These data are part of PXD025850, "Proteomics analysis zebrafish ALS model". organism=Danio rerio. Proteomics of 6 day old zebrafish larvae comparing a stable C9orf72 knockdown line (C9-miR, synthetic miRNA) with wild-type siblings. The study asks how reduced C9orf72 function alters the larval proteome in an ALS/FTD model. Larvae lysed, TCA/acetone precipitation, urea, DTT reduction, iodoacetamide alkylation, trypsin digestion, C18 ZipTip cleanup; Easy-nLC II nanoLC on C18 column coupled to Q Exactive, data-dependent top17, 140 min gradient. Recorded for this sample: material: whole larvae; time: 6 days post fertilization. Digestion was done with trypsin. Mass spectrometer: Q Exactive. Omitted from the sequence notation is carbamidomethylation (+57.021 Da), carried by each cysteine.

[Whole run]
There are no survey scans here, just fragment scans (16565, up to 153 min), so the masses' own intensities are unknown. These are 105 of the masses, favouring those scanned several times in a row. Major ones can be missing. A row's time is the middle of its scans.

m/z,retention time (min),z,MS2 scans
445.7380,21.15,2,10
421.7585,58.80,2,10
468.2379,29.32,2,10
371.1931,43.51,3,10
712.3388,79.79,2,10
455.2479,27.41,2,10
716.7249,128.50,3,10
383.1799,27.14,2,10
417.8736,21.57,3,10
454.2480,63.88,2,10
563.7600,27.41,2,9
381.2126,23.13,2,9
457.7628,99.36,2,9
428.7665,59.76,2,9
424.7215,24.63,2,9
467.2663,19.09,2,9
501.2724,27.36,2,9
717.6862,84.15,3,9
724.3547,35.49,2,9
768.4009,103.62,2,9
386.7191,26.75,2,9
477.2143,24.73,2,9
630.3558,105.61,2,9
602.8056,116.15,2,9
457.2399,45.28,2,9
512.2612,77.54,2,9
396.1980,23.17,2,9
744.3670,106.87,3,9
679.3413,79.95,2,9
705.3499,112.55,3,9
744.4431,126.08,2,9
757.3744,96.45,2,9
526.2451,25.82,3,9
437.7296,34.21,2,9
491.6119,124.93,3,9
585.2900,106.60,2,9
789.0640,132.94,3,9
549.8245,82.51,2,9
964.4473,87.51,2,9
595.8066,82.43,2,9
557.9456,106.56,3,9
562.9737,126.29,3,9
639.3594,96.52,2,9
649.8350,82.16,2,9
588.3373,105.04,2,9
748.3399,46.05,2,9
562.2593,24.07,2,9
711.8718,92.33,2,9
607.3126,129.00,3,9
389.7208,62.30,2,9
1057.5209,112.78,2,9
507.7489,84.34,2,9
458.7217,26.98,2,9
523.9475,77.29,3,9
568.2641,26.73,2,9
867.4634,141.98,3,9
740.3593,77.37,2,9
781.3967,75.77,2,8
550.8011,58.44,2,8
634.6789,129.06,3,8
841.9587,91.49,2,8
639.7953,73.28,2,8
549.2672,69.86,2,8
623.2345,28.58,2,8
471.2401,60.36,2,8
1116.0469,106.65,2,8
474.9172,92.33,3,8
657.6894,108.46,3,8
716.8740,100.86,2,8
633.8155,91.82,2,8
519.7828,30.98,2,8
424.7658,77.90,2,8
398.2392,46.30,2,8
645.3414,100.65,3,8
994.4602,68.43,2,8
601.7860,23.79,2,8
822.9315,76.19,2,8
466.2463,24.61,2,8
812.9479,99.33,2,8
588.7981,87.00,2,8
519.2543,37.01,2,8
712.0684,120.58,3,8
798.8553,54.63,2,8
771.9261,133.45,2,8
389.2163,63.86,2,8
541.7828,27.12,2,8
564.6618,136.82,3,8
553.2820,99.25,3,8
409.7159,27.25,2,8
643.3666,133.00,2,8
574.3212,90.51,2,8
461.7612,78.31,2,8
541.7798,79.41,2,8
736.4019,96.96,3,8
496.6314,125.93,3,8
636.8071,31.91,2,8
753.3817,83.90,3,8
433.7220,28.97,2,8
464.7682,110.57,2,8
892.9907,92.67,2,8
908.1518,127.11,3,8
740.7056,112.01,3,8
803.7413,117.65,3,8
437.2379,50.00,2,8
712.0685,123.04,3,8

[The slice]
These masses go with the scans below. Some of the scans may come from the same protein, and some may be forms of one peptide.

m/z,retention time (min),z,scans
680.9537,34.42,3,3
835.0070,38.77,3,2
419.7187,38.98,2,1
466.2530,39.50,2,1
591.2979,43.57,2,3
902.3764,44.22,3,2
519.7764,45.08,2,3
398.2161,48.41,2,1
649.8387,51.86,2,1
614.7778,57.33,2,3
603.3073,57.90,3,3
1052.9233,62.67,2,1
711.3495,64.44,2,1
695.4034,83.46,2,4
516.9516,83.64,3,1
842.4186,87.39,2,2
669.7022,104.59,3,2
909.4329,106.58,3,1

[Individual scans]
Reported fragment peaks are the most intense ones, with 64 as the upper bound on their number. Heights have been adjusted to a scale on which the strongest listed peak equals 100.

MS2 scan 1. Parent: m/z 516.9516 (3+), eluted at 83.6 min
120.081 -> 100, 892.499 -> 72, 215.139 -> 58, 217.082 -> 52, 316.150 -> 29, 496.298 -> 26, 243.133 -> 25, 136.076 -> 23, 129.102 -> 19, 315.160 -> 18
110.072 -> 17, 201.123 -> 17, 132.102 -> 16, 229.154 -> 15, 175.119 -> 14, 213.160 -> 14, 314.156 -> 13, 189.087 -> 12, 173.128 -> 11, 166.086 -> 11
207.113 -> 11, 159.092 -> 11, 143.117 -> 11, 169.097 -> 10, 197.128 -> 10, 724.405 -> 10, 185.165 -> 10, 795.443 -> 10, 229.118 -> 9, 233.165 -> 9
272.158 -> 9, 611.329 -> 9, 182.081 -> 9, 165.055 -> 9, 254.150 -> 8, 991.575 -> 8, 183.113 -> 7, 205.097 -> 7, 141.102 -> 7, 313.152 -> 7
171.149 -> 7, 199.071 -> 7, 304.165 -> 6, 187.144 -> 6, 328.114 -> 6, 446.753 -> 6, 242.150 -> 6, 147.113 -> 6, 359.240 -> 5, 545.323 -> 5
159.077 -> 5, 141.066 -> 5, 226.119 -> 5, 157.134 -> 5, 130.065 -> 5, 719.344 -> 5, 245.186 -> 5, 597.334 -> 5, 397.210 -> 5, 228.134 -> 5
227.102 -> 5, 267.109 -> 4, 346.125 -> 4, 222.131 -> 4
Assigned peaks: y1 +R = 175.119, y3 +AL = 359.240, y4 +H = 496.298, y5 +D = 611.329, y6 +L = 724.405, y7 +A = 795.443, y8 +P = 892.499, y8(2+) = 446.753, y9 +V = 991.575, b2 +LE = 243.133, a2 = 215.139, int. SEV = 316.150, int. ESE-18 = 328.114, int. ESE = 346.125, int. PALD = 397.210, Imm-H = 110.072
Putative peptide: LESEVVPALDHALR (prob. 0.99)

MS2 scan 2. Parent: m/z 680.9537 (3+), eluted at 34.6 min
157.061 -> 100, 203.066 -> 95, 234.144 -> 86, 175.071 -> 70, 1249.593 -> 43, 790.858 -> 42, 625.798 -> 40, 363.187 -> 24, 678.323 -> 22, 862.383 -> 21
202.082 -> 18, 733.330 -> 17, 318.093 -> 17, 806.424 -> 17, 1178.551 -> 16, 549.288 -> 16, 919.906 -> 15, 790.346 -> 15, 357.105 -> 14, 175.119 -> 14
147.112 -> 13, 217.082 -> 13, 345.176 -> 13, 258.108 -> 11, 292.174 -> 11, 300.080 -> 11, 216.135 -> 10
Assigned peaks: y1 +K = 147.112, y2 +S = 234.144, y3 +E = 363.187, y5 +SV = 549.288, y6 +E = 678.323, y7 +K = 806.424, y10 +DEQ = 1178.551, y11 +A = 1249.593, y13(2+) +SE = 733.330, y14(2+) +N = 790.346, y16(2+) +GS = 862.383, y17(2+) +D = 919.906, b2 +SD = 203.066, b3 +D = 318.093, y2-18 = 216.135, y3-18 = 345.176, b3-18 = 300.080, b4-18 = 357.105, a2 = 175.071, int. SN = 202.082, int. SE = 217.082, int. EQ = 258.108
Putative peptide: SDDGSNSEADEQKESVESK (prob. 0.99)

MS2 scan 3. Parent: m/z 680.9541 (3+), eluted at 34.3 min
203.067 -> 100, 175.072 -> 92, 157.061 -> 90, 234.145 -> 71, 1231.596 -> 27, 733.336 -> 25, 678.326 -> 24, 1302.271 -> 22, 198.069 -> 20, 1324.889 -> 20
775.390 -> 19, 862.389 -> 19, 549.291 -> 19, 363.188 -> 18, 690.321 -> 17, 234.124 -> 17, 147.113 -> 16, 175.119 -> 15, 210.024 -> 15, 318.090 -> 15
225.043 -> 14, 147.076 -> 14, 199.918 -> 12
The same precursor as scan 2 and at about the same time. The peaks in common include scan 2's b3, y1, y2, y3, y5, y6, y13(2+) and y16(2+).
Assigned peaks: y1 +K = 147.113, y2 +S = 234.145, y3 +E = 363.188, y5 +SV = 549.291, y6 +E = 678.326, y13(2+) = 733.336, y16(2+) +GSN = 862.389, b2 +SD = 203.067, b3 +D = 318.090, y11-18 = 1231.596, a2 = 175.072
Putative peptide: SDDGSNSEADEQKESVESK (prob. 0.90)

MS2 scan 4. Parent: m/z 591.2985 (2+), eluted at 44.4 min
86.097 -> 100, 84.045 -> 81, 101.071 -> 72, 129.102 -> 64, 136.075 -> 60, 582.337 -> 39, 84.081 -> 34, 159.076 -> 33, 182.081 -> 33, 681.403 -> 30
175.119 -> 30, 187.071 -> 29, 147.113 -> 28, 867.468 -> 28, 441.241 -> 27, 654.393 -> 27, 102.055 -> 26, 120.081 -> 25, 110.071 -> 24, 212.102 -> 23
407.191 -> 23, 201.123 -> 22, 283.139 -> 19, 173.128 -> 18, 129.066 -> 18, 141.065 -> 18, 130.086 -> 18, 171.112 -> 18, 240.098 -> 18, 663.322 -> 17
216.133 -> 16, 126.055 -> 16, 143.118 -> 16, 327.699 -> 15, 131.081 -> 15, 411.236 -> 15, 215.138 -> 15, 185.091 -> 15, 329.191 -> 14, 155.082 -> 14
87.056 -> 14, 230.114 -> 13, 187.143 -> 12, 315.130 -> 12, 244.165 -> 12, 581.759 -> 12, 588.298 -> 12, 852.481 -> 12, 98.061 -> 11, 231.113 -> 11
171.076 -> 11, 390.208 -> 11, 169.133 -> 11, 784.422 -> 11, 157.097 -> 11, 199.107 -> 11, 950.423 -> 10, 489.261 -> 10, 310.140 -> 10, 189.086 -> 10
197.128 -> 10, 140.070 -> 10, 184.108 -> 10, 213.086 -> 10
Assigned peaks: y1 +R = 175.119, y3 +GP = 329.191, y6 +GPV = 582.337, y7 +V = 681.403, y9 +GE = 867.468, b2 +GE = 187.071, b3 +Q = 315.130, y4-17 = 411.236, y10-18(2+) = 489.261, a2 = 159.076, Imm-E-18 = 84.045, Imm-Q = 101.071, Imm-E = 102.055
Putative peptide: GEQGEVGPVGPR (prob. 0.99)

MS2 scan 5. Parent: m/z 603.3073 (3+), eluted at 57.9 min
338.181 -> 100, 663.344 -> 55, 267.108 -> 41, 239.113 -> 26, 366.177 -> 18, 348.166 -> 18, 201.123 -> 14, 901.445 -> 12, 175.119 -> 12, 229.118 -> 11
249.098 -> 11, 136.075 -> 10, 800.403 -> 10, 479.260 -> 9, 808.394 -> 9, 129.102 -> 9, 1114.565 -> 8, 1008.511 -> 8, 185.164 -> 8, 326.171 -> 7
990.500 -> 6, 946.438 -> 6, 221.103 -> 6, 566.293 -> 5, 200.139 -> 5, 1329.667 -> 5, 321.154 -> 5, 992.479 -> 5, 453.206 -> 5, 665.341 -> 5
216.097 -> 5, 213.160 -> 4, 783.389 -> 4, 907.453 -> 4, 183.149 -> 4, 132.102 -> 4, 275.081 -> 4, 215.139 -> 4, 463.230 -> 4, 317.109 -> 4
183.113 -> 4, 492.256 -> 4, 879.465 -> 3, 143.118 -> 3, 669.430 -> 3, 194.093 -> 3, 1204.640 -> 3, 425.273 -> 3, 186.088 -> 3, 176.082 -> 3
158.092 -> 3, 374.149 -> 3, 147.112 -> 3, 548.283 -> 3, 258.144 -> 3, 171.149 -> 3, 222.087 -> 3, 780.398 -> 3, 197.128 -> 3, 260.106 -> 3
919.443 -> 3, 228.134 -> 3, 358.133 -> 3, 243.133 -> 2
Assigned peaks: y1 +R = 175.119, y2 +Y = 338.181, y3 +D = 453.206, y5 +PI = 663.344, y6 +H = 800.403, y7 +T = 901.445, y10 +GGV = 1114.565, b2 +HE = 267.108, b3 +V = 366.177, b4 +I = 479.260, b5 +S = 566.293, b8 +QGG = 808.394, b9 +V = 907.453, b10 +T = 1008.511, y1-17 = 158.092, y2-17 = 321.154, b2-18 = 249.098, b3-18 = 348.166, b5-18 = 548.283, b10-18 = 990.500, a2 = 239.113, a8 = 780.398, a9 = 879.465, int. IS-18 = 183.113, int. VI-28 = 185.164, int. QG = 186.088, int. IS = 201.123, int. VI = 213.160, int. SQ = 216.097, int. EV = 229.118, int. GVT = 258.144, int. PID = 326.171, int. HPID = 463.230, Imm-Y = 136.075
Putative peptide: HEVISQGGVTHPIDYR (prob. 0.99)

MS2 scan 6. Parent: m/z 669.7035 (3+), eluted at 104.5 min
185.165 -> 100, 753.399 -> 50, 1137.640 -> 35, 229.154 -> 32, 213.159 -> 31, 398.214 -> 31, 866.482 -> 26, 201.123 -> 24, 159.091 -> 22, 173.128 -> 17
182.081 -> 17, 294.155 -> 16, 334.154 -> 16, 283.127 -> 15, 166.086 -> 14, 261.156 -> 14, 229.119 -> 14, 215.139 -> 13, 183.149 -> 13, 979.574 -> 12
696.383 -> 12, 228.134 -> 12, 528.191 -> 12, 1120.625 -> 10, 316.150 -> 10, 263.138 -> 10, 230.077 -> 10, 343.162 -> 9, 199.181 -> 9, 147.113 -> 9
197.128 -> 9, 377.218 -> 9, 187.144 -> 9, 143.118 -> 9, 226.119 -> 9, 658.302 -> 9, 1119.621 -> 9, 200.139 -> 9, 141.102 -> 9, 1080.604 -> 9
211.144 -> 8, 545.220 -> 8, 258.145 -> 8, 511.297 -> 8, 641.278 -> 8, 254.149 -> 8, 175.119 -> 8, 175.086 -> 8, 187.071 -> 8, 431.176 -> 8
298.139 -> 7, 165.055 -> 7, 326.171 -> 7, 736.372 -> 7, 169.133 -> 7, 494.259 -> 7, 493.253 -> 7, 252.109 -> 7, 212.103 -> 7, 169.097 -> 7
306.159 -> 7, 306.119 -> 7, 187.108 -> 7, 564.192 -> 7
Assigned peaks: y1 +K = 147.113, y2 +N = 261.156, y3 +H = 398.214, y4 +I = 511.297, y6 +GQ = 696.383, y7 +G = 753.399, y8 +L = 866.482, y9 +L = 979.574, y11 +GT = 1137.640, b2 +VL = 213.159, y7-17 = 736.372, y11-18 = 1119.621, a2 = 185.165, int. LS-28 = 173.128, int. TL-28 = 187.144, int. TL-18 = 197.128, int. NI-28 = 200.139, int. LS = 201.123, int. TL = 215.139, int. NI = 228.134, int. DL = 229.119, int. DN = 230.077, int. HN = 252.109, int. LSD-18 = 298.139, int. LSD = 316.150, int. LDN = 343.162, int. SDLD = 431.176, int. QIHN = 493.253, y11-18 M+1 = 1120.625
Putative peptide: VLSDLDNIGTLLGGQIHNK (prob. 0.99)

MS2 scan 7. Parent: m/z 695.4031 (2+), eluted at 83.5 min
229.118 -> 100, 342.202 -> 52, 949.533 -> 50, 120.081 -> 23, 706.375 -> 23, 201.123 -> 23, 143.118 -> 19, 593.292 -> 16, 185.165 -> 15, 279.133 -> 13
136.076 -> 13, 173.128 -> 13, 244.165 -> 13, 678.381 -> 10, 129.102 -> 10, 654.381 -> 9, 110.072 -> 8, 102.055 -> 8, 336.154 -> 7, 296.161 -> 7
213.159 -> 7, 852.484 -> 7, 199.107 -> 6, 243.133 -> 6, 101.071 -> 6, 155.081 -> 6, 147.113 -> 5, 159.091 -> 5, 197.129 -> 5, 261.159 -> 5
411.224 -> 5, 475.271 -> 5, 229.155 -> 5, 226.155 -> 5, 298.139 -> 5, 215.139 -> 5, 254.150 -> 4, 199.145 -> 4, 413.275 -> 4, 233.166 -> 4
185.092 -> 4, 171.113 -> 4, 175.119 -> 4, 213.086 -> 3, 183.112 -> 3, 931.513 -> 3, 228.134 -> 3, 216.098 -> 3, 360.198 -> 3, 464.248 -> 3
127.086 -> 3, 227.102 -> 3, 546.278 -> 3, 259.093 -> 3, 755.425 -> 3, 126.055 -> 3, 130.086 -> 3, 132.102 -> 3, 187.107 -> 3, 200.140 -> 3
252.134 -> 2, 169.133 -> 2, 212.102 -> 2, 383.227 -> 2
Assigned peaks: y1 +K = 147.113, y2 +P = 244.165, y6 = 654.381, y7 +T = 755.425, y8 +P = 852.484, y9 +P = 949.533, y9(2+) = 475.271, b2 +VE = 229.118, b3 +L = 342.202, y1-18 = 129.102, y1-17 = 130.086, y2-18 = 226.155, a2 = 201.123, int. VP-28 = 169.133, int. PT-28 = 171.113, int. LV-28 = 185.165, int. VP = 197.129, int. PT = 199.107, int. LV = 213.159, int. EL-28 = 215.139, int. EL = 243.133, int. PPT = 296.161, int. PAE = 298.139, int. PAEI = 411.224, int. PPTPA = 464.248, int. PPTPAE = 593.292, Imm-E = 102.055
Putative peptide: VELVPPTPAEIPK (prob. 0.99)

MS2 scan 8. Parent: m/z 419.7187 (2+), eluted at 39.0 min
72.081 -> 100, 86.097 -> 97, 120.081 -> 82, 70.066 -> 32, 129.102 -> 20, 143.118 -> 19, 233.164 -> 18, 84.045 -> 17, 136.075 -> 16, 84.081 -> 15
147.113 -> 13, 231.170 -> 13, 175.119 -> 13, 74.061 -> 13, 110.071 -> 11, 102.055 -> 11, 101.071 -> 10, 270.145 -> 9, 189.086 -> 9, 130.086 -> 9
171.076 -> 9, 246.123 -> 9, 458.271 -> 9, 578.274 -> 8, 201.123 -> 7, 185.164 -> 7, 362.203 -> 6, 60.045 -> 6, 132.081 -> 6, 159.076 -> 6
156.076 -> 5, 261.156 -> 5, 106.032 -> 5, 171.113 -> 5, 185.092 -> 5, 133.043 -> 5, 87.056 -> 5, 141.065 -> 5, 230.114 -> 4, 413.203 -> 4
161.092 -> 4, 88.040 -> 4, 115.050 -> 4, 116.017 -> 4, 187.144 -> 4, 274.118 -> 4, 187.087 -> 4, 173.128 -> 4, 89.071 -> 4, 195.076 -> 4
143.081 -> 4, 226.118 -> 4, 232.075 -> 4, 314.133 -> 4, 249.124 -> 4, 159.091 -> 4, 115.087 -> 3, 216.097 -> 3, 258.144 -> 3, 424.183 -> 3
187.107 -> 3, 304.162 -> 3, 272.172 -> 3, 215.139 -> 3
Assigned peaks: y1 +K = 147.113, y5 = 578.274, b2 +FL = 261.156, b3 +T = 362.203, y1-18 = 129.102, y1-17 = 130.086, y2-17 = 258.144, y4-18(2+) = 230.114, a2 = 233.164, Imm-S = 60.045, Imm-T = 74.061, Imm-Q-17 = 84.045, Imm-K-17 = 84.081, Imm-L/I = 86.097, Imm-D = 88.040, Imm-Q = 101.071, Imm-F = 120.081
Putative peptide: FLTDSQK (prob. 0.60); or none of these (prob. 0.40)

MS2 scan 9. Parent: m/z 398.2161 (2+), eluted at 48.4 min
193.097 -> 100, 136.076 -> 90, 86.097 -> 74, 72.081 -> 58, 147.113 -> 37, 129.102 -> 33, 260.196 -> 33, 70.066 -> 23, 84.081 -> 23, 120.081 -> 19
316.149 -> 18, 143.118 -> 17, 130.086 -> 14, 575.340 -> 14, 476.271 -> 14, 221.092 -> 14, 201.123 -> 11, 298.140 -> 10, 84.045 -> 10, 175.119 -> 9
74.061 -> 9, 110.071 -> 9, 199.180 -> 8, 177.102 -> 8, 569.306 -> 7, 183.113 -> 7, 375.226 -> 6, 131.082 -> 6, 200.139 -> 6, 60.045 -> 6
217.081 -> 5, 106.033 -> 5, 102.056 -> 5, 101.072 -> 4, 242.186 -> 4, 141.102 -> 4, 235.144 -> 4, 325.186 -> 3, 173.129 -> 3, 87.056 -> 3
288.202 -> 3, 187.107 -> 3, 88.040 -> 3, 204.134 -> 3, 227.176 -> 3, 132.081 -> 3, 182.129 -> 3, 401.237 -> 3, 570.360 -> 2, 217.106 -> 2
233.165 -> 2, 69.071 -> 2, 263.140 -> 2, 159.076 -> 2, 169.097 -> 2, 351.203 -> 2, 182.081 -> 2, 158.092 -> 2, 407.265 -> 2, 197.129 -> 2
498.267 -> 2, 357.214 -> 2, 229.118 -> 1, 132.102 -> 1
Assigned peaks: y1 +K = 147.113, y2 +I = 260.196, y3 +D = 375.226, y4 +T = 476.271, y5 +V = 575.340, b2 +GY = 221.092, y1-18 = 129.102, y1-17 = 130.086, y2-18 = 242.186, y3-18 = 357.214, a2 = 193.097, int. VT-28 = 173.129, int. VT-18 = 183.113, int. VT = 201.123, int. TD = 217.081, int. DI = 229.118, int. YV-28 = 235.144, int. YV = 263.140, int. VTD-18 = 298.140, int. VTD = 316.149, Imm-V = 72.081, Imm-T = 74.061, Imm-K-17 = 84.081, Imm-L/I = 86.097, Imm-D = 88.040, Imm-Y = 136.076
Putative peptide: GYVTDIK (prob. 0.80); or none of these (prob. 0.20)

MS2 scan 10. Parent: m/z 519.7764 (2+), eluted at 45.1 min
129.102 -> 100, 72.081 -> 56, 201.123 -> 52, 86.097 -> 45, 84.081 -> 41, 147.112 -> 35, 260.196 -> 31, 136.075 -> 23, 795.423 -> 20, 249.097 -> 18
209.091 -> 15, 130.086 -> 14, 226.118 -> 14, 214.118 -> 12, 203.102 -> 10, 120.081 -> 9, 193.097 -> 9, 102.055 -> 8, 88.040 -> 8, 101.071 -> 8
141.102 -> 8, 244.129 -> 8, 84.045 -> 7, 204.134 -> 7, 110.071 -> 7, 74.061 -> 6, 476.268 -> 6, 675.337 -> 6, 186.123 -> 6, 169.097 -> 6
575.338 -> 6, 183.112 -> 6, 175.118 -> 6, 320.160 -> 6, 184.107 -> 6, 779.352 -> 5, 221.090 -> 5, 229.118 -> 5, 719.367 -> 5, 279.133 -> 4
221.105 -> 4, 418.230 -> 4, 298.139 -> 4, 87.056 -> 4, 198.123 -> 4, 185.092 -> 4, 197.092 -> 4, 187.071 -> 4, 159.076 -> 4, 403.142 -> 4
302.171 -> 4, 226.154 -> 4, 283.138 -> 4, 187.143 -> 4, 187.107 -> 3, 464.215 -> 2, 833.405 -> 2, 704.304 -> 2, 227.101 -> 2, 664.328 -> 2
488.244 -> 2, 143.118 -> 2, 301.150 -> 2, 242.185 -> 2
Assigned peaks: y1 +K = 147.112, y2 +I = 260.196, y4 +TD = 476.268, y5 +V = 575.338, y7 +GY = 795.423, b2 +DK = 244.129, b3 +G = 301.150, b4 +Y = 464.215, b6 +VT = 664.328, b7 +D = 779.352, y1-18 = 129.102, y1-17 = 130.086, y2-18 = 242.185, b2-18 = 226.118, b2-17 = 227.101, b3-18 = 283.138, a1 = 88.040, int. GYV = 320.160, Imm-V = 72.081, Imm-T = 74.061, Imm-K-17 = 84.081, Imm-L/I = 86.097, Imm-Y = 136.075
Putative peptide: DKGYVTDIK (prob. 0.99)

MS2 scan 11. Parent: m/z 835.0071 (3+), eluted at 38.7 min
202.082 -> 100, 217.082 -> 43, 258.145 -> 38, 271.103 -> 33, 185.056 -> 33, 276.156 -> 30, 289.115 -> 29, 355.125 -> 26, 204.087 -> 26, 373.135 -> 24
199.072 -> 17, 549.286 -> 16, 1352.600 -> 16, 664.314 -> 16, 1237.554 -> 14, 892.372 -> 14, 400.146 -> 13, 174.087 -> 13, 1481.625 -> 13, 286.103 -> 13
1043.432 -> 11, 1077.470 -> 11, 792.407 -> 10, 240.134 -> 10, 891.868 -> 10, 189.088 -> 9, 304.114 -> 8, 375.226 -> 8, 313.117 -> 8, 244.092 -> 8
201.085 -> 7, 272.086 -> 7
Assigned peaks: y2 +EK = 276.156, y3 +V = 375.226, y5 +SS = 549.286, y6 +D = 664.314, y7 +K = 792.407, y11 = 1237.554, y13 +ED = 1481.625, y16(2+) +TAE = 891.868, y19(2+) +SSE = 1043.432, b2 +SN = 202.082, b3 +S = 289.115, y2-18 = 258.145, b2-17 = 185.056, b3-18 = 271.103, b3-17 = 272.086, b4-18 = 400.146, a2 = 174.087, int. SE-28 = 189.088, int. SE-18 = 199.072, int. AE = 201.085, int. SE = 217.082, int. SES-18 = 286.103, int. SES = 304.114, y16(2+) M+1 = 892.372
Putative peptide: SNSESSETAEEDTNDDKDSSVEK (prob. 0.99)

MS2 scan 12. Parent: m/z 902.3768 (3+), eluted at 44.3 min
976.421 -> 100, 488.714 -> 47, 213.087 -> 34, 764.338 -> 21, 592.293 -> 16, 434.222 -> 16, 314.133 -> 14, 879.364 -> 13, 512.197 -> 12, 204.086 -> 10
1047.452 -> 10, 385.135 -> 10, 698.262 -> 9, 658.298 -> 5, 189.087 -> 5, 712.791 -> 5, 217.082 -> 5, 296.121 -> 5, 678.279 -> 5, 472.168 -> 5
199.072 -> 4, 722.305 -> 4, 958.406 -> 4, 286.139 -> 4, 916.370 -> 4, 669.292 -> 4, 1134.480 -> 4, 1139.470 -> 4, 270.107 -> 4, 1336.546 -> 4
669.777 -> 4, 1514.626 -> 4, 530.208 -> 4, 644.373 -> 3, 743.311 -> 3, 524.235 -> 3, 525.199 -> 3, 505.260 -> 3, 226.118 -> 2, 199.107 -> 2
Assigned peaks: y4 = 434.222, y5 +A = 505.260, y6 +S = 592.293, y8 +GD = 764.338, y9 +D = 879.364, y10 +P = 976.421, y10(2+) = 488.714, y11 +A = 1047.452, y11(2+) = 524.235, y12 +S = 1134.480, y14 +SD = 1336.546, y19(2+) = 916.370, b2 +ES = 217.082, b3 +P = 314.133, b5 +DT = 530.208, y10-18 = 958.406, b2-18 = 199.072, b3-18 = 296.121, b5-18 = 512.197, b11-18 = 1139.470, a2 = 189.087, a3 = 286.139, int. PD = 213.087, int. GPD = 270.107, int. PDGD = 385.135, int. PDGDS = 472.168, int. PDTTDK = 658.298
Putative peptide: ESPDTTDKPEGPDSDSAPDGDSASAEK (prob. 0.99)

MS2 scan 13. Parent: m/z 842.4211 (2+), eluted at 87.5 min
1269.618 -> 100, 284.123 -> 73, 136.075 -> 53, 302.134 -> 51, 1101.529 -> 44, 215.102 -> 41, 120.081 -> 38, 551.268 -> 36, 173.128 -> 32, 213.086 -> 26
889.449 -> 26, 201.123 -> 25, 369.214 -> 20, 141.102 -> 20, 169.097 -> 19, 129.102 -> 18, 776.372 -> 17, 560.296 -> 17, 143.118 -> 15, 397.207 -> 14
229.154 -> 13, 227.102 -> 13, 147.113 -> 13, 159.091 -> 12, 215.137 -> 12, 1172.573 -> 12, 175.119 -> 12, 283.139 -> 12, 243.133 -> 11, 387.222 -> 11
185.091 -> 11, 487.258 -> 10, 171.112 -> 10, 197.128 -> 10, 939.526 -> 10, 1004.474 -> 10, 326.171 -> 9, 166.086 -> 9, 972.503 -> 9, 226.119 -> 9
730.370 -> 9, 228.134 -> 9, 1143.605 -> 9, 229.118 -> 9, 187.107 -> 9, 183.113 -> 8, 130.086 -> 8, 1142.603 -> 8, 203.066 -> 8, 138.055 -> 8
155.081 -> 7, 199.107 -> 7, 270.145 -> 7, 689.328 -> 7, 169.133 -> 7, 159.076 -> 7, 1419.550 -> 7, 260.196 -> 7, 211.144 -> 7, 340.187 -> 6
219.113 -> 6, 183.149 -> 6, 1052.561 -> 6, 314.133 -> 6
Assigned peaks: y1 +R = 175.119, y4 +AQW = 560.296, y5 +E = 689.328, y6 +S = 776.372, y7 +L = 889.449, y8 +D = 1004.474, y9 +P = 1101.529, y9(2+) = 551.268, y10 +A = 1172.573, y11 +P = 1269.618, b2 +VD = 215.102, b3 +S = 302.134, b3-18 = 284.123, b4-18 = 397.207, a2 = 187.107, int. PA-28 = 141.102, int. PA = 169.097, int. SI-28 = 173.128, int. SI-18 = 183.113, int. IP-28 = 183.149, int. PD-28 = 185.091, int. SI = 201.123, int. DS = 203.066, int. IP = 211.144, int. PD = 213.086, int. DL = 229.118, int. PDL = 326.171, int. SIPA = 369.214, Imm-W = 159.091
Putative peptide: VDSIPAPDLSEAQWR (prob. 0.99)

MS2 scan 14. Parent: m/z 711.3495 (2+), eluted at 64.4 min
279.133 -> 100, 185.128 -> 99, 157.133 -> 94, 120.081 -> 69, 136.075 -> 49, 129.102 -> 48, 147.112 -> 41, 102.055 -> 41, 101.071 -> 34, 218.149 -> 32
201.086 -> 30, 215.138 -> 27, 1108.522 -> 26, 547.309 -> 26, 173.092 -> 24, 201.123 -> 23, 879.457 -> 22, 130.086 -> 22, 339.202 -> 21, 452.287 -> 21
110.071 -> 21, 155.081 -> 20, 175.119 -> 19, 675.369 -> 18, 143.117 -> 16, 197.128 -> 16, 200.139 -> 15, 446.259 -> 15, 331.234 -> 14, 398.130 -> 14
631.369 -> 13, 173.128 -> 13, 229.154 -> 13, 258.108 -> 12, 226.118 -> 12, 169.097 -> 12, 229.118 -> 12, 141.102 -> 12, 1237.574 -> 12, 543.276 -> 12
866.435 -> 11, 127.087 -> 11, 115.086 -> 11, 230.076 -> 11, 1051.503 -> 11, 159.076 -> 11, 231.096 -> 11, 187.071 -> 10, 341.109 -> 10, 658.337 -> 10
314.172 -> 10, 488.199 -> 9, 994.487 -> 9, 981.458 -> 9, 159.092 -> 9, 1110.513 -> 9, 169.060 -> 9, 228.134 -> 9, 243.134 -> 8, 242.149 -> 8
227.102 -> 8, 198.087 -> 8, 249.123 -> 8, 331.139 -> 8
Assigned peaks: y1 +K = 147.112, y2 +A = 218.149, y3 +I = 331.234, y4 +D = 446.259, y5 +T = 547.309, y6 +Q = 675.369, y8 +GF = 879.457, y9 +D = 994.487, y10 +G = 1051.503, y11 +G = 1108.522, y12 +E = 1237.574, b2 +LA = 185.128, b3 +E = 314.172, y1-18 = 129.102, y1-17 = 130.086, y2-18 = 200.139, y2-17 = 201.123, y6-17 = 658.337, a2 = 157.133, int. EG-28 = 159.076, int. EG-18 = 169.060, int. AE-28 = 173.092, int. EG = 187.071, int. AE = 201.086, int. DI = 229.118, int. GGD = 230.076, int. AEG = 258.108, Imm-Q = 101.071, Imm-E = 102.055, Imm-F = 120.081
Putative peptide: LAEGGDGFQTDIAK (prob. 0.99)

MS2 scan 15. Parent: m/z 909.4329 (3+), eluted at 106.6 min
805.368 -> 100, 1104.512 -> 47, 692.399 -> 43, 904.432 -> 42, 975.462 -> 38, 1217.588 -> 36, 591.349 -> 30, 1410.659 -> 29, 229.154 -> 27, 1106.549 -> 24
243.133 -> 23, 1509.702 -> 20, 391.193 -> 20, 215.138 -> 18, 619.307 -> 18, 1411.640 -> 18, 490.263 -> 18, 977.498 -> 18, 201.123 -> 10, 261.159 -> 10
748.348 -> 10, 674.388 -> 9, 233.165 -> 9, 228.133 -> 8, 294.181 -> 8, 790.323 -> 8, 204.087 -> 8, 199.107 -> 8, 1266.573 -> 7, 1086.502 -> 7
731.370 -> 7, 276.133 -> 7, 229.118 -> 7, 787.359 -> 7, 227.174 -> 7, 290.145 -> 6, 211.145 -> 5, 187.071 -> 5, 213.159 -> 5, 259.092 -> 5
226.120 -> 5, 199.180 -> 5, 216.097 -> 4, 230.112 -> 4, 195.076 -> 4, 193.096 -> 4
Assigned peaks: y2 +DR = 290.145, y3 +T = 391.193, y4 +V = 490.263, y5 +E = 619.307, y6 +E = 748.348, y7 +G = 805.368, y8 +V = 904.432, y9 +A = 975.462, y10 +E = 1104.512, y11 +I = 1217.588, b2 +LP = 211.145, b6 = 591.349, b7 +T = 692.399, b10 +PGM = 977.498, b11 +E = 1106.549, b12 +C = 1266.573, b14 +SG = 1410.659, b15 +V = 1509.702, y7-18 = 787.359, y10-18 = 1086.502, b7-18 = 674.388, int. GE = 187.071, int. TP = 199.107, int. VT = 201.123, int. VI = 213.159, int. IE-28 = 215.138, int. AVG = 228.133, int. EV = 229.118, int. IE = 243.133, int. EE = 259.092, int. PPV = 294.181
Putative peptide: LPSPPVTPGMECSGVIEAVGEEVTDR (prob. 0.90)

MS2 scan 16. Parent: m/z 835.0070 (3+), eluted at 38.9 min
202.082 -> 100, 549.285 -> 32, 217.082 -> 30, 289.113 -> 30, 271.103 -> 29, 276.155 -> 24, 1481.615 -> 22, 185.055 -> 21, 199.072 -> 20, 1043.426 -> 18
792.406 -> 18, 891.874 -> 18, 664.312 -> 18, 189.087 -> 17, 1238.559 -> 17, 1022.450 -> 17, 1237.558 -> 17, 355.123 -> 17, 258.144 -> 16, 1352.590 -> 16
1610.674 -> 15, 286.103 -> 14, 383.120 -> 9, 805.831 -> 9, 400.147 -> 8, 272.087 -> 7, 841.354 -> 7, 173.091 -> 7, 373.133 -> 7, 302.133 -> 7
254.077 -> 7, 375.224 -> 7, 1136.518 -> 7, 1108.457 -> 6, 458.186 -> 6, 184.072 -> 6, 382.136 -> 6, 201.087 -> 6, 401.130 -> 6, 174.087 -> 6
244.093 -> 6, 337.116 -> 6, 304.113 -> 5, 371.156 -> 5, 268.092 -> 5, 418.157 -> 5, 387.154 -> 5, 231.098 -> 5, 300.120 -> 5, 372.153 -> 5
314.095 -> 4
The same precursor as scan 11 and at about the same time. The peaks in common include that scan's y3, y5, y6, y7, y11, y13, y16(2+) and y19(2+).
Assigned peaks: y2 +EK = 276.155, y3 +V = 375.224, y5 +SS = 549.285, y6 +D = 664.312, y7 +K = 792.406, y9 +DD = 1022.450, y10 +N = 1136.518, y11 +T = 1237.558, y12 +D = 1352.590, y13 +E = 1481.615, y14 +E = 1610.674, y14(2+) = 805.831, y15(2+) +A = 841.354, y16(2+) +T = 891.874, y19(2+) +SSE = 1043.426, b2 +SN = 202.082, b3 +S = 289.113, b4 +E = 418.157, y2-18 = 258.144, b2-18 = 184.072, b2-17 = 185.055, b3-18 = 271.103, b3-17 = 272.087, b4-18 = 400.147, b4-17 = 401.130, a2 = 174.087, int. TA = 173.091, int. SE-28 = 189.087, int. SE-18 = 199.072, int. AE = 201.087, int. SE = 217.082, int. ET = 231.098, int. SES-18 = 286.103, int. ETA = 302.133, int. SES = 304.113, y11 M+1 = 1238.559
Putative peptide: SNSESSETAEEDTNDDKDSSVEK (prob. 0.99)

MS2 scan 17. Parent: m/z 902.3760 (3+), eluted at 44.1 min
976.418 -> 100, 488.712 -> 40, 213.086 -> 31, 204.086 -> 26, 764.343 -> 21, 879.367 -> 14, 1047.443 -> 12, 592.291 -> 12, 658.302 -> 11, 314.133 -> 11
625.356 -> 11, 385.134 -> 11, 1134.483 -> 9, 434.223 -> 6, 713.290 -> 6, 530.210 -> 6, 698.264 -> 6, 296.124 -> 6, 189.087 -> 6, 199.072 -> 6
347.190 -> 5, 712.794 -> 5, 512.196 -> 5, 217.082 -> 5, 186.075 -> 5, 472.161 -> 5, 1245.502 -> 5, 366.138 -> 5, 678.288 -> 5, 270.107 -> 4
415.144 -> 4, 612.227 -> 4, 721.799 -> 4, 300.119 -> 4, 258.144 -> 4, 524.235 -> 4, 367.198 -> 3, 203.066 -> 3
Same precursor as scan 12 and at about the same time. Shared peaks include that scan's y6, y8, y9, y10, y10(2+), y11, y11(2+) and y12.
Assigned peaks: y3 +AEK = 347.190, y4 +S = 434.223, y6 +SA = 592.291, y8 +GD = 764.343, y9 +D = 879.367, y10 +P = 976.418, y10(2+) = 488.712, y11 +A = 1047.443, y11(2+) = 524.235, y12 +S = 1134.483, b2 +ES = 217.082, b3 +P = 314.133, b5 +DT = 530.210, y2-18 = 258.144, b2-18 = 199.072, b3-18 = 296.124, b5-18 = 512.196, a2 = 189.087, int. DS = 203.066, int. PD = 213.086, int. GPD = 270.107, int. SPD = 300.119, int. PDGD = 385.134, int. PDSD = 415.144, int. PDTTDK = 658.302
Putative peptide: ESPDTTDKPEGPDSDSAPDGDSASAEK (prob. 0.90)

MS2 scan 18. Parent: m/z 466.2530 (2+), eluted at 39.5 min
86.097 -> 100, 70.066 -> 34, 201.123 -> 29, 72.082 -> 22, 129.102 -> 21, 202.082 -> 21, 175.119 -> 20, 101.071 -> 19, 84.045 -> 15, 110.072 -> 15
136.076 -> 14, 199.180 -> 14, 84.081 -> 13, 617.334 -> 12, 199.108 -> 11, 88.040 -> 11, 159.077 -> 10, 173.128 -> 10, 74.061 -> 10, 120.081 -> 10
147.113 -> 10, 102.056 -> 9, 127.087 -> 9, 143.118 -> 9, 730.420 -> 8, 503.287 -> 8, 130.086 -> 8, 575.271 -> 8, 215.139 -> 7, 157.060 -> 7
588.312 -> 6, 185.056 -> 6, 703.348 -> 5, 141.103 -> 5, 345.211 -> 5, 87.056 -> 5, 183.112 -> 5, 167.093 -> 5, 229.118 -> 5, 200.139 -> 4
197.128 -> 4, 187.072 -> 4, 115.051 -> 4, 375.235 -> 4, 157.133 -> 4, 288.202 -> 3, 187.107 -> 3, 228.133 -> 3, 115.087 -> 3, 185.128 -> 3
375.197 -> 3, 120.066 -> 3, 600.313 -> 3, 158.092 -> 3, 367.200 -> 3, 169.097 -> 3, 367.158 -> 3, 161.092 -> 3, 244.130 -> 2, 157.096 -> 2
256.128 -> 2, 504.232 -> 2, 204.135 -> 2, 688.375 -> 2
Assigned peaks: y1 +R = 175.119, y2 +I = 288.202, y3 +S = 375.235, y4 +Q = 503.287, y5 +N = 617.334, y6 +L = 730.420, b2 +SN = 202.082, y1-17 = 158.092, y5-17 = 600.313, b2-17 = 185.056, Imm-Q-17 = 84.045, Imm-L/I = 86.097, Imm-N = 87.056, Imm-Q = 101.071
Putative peptide: SNLNQSIR (prob. 0.99)

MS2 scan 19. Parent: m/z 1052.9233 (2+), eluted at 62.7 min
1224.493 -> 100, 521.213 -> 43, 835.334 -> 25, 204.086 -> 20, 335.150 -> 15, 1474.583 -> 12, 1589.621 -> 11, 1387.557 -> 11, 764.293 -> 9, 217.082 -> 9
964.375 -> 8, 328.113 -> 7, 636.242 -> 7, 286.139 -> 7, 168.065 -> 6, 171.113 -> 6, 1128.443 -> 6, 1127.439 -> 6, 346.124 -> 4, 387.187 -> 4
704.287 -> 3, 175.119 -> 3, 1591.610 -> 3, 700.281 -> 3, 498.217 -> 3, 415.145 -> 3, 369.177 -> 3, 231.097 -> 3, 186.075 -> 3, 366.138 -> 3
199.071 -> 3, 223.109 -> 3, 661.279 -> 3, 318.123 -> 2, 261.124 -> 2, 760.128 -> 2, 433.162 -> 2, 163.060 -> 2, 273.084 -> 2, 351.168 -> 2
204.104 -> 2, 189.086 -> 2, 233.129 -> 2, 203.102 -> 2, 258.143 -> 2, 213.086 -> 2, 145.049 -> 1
Assigned peaks: y1 +R = 175.119, y2 +C = 335.150, y4 +GE = 521.213, y5 +D = 636.242, y6 +Q = 764.293, y7 +A = 835.334, y8 +E = 964.375, y9 +Y = 1127.439, y10 +P = 1224.493, y11 +Y = 1387.557, y12 +S = 1474.583, y13 +D = 1589.621, b2 +GL = 171.113, b3 +D = 286.139, b4 +T = 387.187, y2-17 = 318.123, b4-18 = 369.177, b5-18 = 498.217, b7-18 = 700.281, a3 = 258.143, int. DT-28 = 189.086, int. DT-18 = 199.071, int. TE-28 = 203.102, int. TE-18 = 213.086, int. DT = 217.082, int. TE = 231.097, int. YP-28 = 233.129, int. YP = 261.124, int. DTE-18 = 328.113, int. DTE = 346.124, int. PYEAQD = 704.287, y9 M+1 = 1128.443
Putative peptide: GLDTEDSYPYEAQDGECR (prob. 0.99)

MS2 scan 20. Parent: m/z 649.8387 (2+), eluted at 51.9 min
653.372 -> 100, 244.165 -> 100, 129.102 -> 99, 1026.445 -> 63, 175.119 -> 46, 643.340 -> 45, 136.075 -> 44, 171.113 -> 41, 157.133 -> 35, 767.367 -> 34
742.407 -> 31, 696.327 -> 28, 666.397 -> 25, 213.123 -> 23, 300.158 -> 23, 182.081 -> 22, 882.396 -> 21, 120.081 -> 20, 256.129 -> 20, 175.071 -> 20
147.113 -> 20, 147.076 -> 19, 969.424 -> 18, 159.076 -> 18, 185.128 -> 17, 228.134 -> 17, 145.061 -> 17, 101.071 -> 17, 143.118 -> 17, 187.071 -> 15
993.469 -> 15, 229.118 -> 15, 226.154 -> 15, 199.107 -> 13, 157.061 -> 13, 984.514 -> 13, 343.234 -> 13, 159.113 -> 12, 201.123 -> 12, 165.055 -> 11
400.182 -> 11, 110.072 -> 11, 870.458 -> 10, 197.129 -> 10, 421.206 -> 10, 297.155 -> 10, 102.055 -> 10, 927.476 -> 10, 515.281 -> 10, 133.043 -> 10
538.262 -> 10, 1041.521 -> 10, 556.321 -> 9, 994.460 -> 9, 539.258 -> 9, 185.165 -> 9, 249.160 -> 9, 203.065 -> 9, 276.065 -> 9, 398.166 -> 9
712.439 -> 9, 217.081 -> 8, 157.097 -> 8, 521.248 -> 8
Assigned peaks: y1 +K = 147.113, y2 +P = 244.165, y3 +V = 343.234, y5 +GD = 515.281, y7 +GA = 643.340, y8 +V = 742.407, y10 +GA = 870.458, y11 +G = 927.476, y12 +G = 984.514, y13 +G = 1041.521, b2 +LG = 171.113, y1-18 = 129.102, y2-18 = 226.154, b4-18 = 297.155, b8-18 = 539.258, a2 = 143.118, int. GAV = 228.134
Putative peptide: LGSGGGGAVGAGDVPK (prob. 0.99)
Apparently also in the isolation window: SSVGSDAGTFTDR/2 at m/z 650.29, with b2 = 175.071, y1 = 175.119, y4 = 538.262, y6 = 696.327, y7 = 767.367, y8 = 882.396, y9 = 969.424, y10 = 1026.445

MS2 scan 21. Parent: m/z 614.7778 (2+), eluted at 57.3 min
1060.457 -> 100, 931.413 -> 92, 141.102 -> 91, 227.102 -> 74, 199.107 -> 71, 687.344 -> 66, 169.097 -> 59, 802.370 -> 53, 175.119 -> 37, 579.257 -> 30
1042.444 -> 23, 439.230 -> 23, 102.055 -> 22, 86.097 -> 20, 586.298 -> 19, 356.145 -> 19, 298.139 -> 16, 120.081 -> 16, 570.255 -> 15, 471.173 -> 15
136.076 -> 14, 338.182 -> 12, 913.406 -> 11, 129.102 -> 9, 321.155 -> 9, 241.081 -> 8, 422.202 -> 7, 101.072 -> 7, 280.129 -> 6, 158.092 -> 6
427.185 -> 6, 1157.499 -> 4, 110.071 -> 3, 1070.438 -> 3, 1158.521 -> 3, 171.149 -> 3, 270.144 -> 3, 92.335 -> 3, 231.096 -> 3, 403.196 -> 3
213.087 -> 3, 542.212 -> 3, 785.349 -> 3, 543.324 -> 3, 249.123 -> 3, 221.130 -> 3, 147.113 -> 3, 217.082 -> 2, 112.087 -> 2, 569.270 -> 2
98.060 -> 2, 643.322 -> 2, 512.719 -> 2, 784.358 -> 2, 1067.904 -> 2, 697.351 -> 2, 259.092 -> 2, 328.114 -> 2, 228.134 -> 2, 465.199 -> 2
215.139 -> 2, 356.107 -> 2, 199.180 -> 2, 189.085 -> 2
Assigned peaks: y1 +R = 175.119, y2 +Y = 338.182, y3 +T = 439.230, y4 +F = 586.298, y5 +T = 687.344, y6 +D = 802.370, y7 +E = 931.413, y8 +E = 1060.457, y9 +P = 1157.499, y9(2+) = 579.257, b2 +AP = 169.097, b3 +E = 298.139, b4 +E = 427.185, b5 +D = 542.212, y1-17 = 158.092, y2-17 = 321.155, y3-17 = 422.202, y4-17 = 569.270, y6-18 = 784.358, y6-17 = 785.349, y7-18 = 913.406, y8-18 = 1042.444, y9-18(2+) = 570.255, b3-18 = 280.129, a2 = 141.102, a3 = 270.144, int. DT-28 = 189.085, int. PE-28 = 199.107, int. DT = 217.082, int. TF-28 = 221.130, int. PE = 227.102, int. EE-28 = 231.096, int. EE-18 = 241.081, int. TF = 249.123, int. EE = 259.092, int. PEE = 356.145, int. DTFT = 465.199, int. PEED = 471.173, Imm-E = 102.055, Imm-R-17 = 112.087, Imm-F = 120.081, Imm-Y = 136.076
Putative peptide: APEEDTFTYR (prob. 0.99)

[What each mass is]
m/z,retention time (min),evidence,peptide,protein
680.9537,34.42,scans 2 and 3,SDDGSNSEADEQKESVESK,stm
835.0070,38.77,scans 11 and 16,SNSESSETAEEDTNDDKDSSVEK,stm
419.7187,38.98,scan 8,FLTDSQK (uncertain),"prom1b, if the peptide is right"
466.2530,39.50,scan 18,SNLNQSIR,prom1b
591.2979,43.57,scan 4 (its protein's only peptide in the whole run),GEQGEVGPVGPR,col9a1a (rests on one peptide)
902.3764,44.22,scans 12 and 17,ESPDTTDKPEGPDSDSAPDGDSASAEK,stm
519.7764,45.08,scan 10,DKGYVTDIK,ctsl.1
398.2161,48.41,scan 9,GYVTDIK (uncertain),"ctsl.1, if the peptide is right"
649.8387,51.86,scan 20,LGSGGGGAVGAGDVPK,glrx3
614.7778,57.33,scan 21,APEEDTFTYR,vat1
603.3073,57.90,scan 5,HEVISQGGVTHPIDYR,vat1
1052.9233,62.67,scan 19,GLDTEDSYPYEAQDGECR,ctsl.1
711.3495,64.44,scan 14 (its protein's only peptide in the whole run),LAEGGDGFQTDIAK,ddah2 (rests on one peptide)
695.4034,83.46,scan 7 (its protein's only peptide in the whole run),VELVPPTPAEIPK,atp5l (rests on one peptide)
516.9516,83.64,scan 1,LESEVVPALDHALR,prom1b
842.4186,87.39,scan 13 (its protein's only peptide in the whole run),VDSIPAPDLSEAQWR,ssrp1a (rests on one peptide)
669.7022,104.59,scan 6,VLSDLDNIGTLLGGQIHNK,prom1b
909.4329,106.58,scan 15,LPSPPVTPGMECSGVIEAVGEEVTDR,vat1

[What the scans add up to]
- Scans 1, 6 and 18: 3 peptides of Prominin 1 b isoform X1 (prom1b, A0AC58H1V2). These scans cover residues 240-272 and 725-732 of its 907 residues. Scan 8 may belong here too.
- Scans 2, 3, 11, 12, 16 and 17: 3 peptides of Protein starmaker (stm, A2VD23). These scans cover residues 183-209, 282-300 and 494-516 of its 613 residues.
- Scans 5, 15 and 21: 3 peptides of Synaptic vesicle membrane protein VAT-1 homolog (vat1, Q8JFV8). These scans cover residues 63-72, 125-150 and 248-263 of its 484 residues.
- Scans 10 and 19: 2 peptides of Cathepsin L.1 isoform X1 (ctsl.1, A0A8M2B577). These scans cover residues 126-134 and 199-216 of its 334 residues. Scan 9 may belong here too.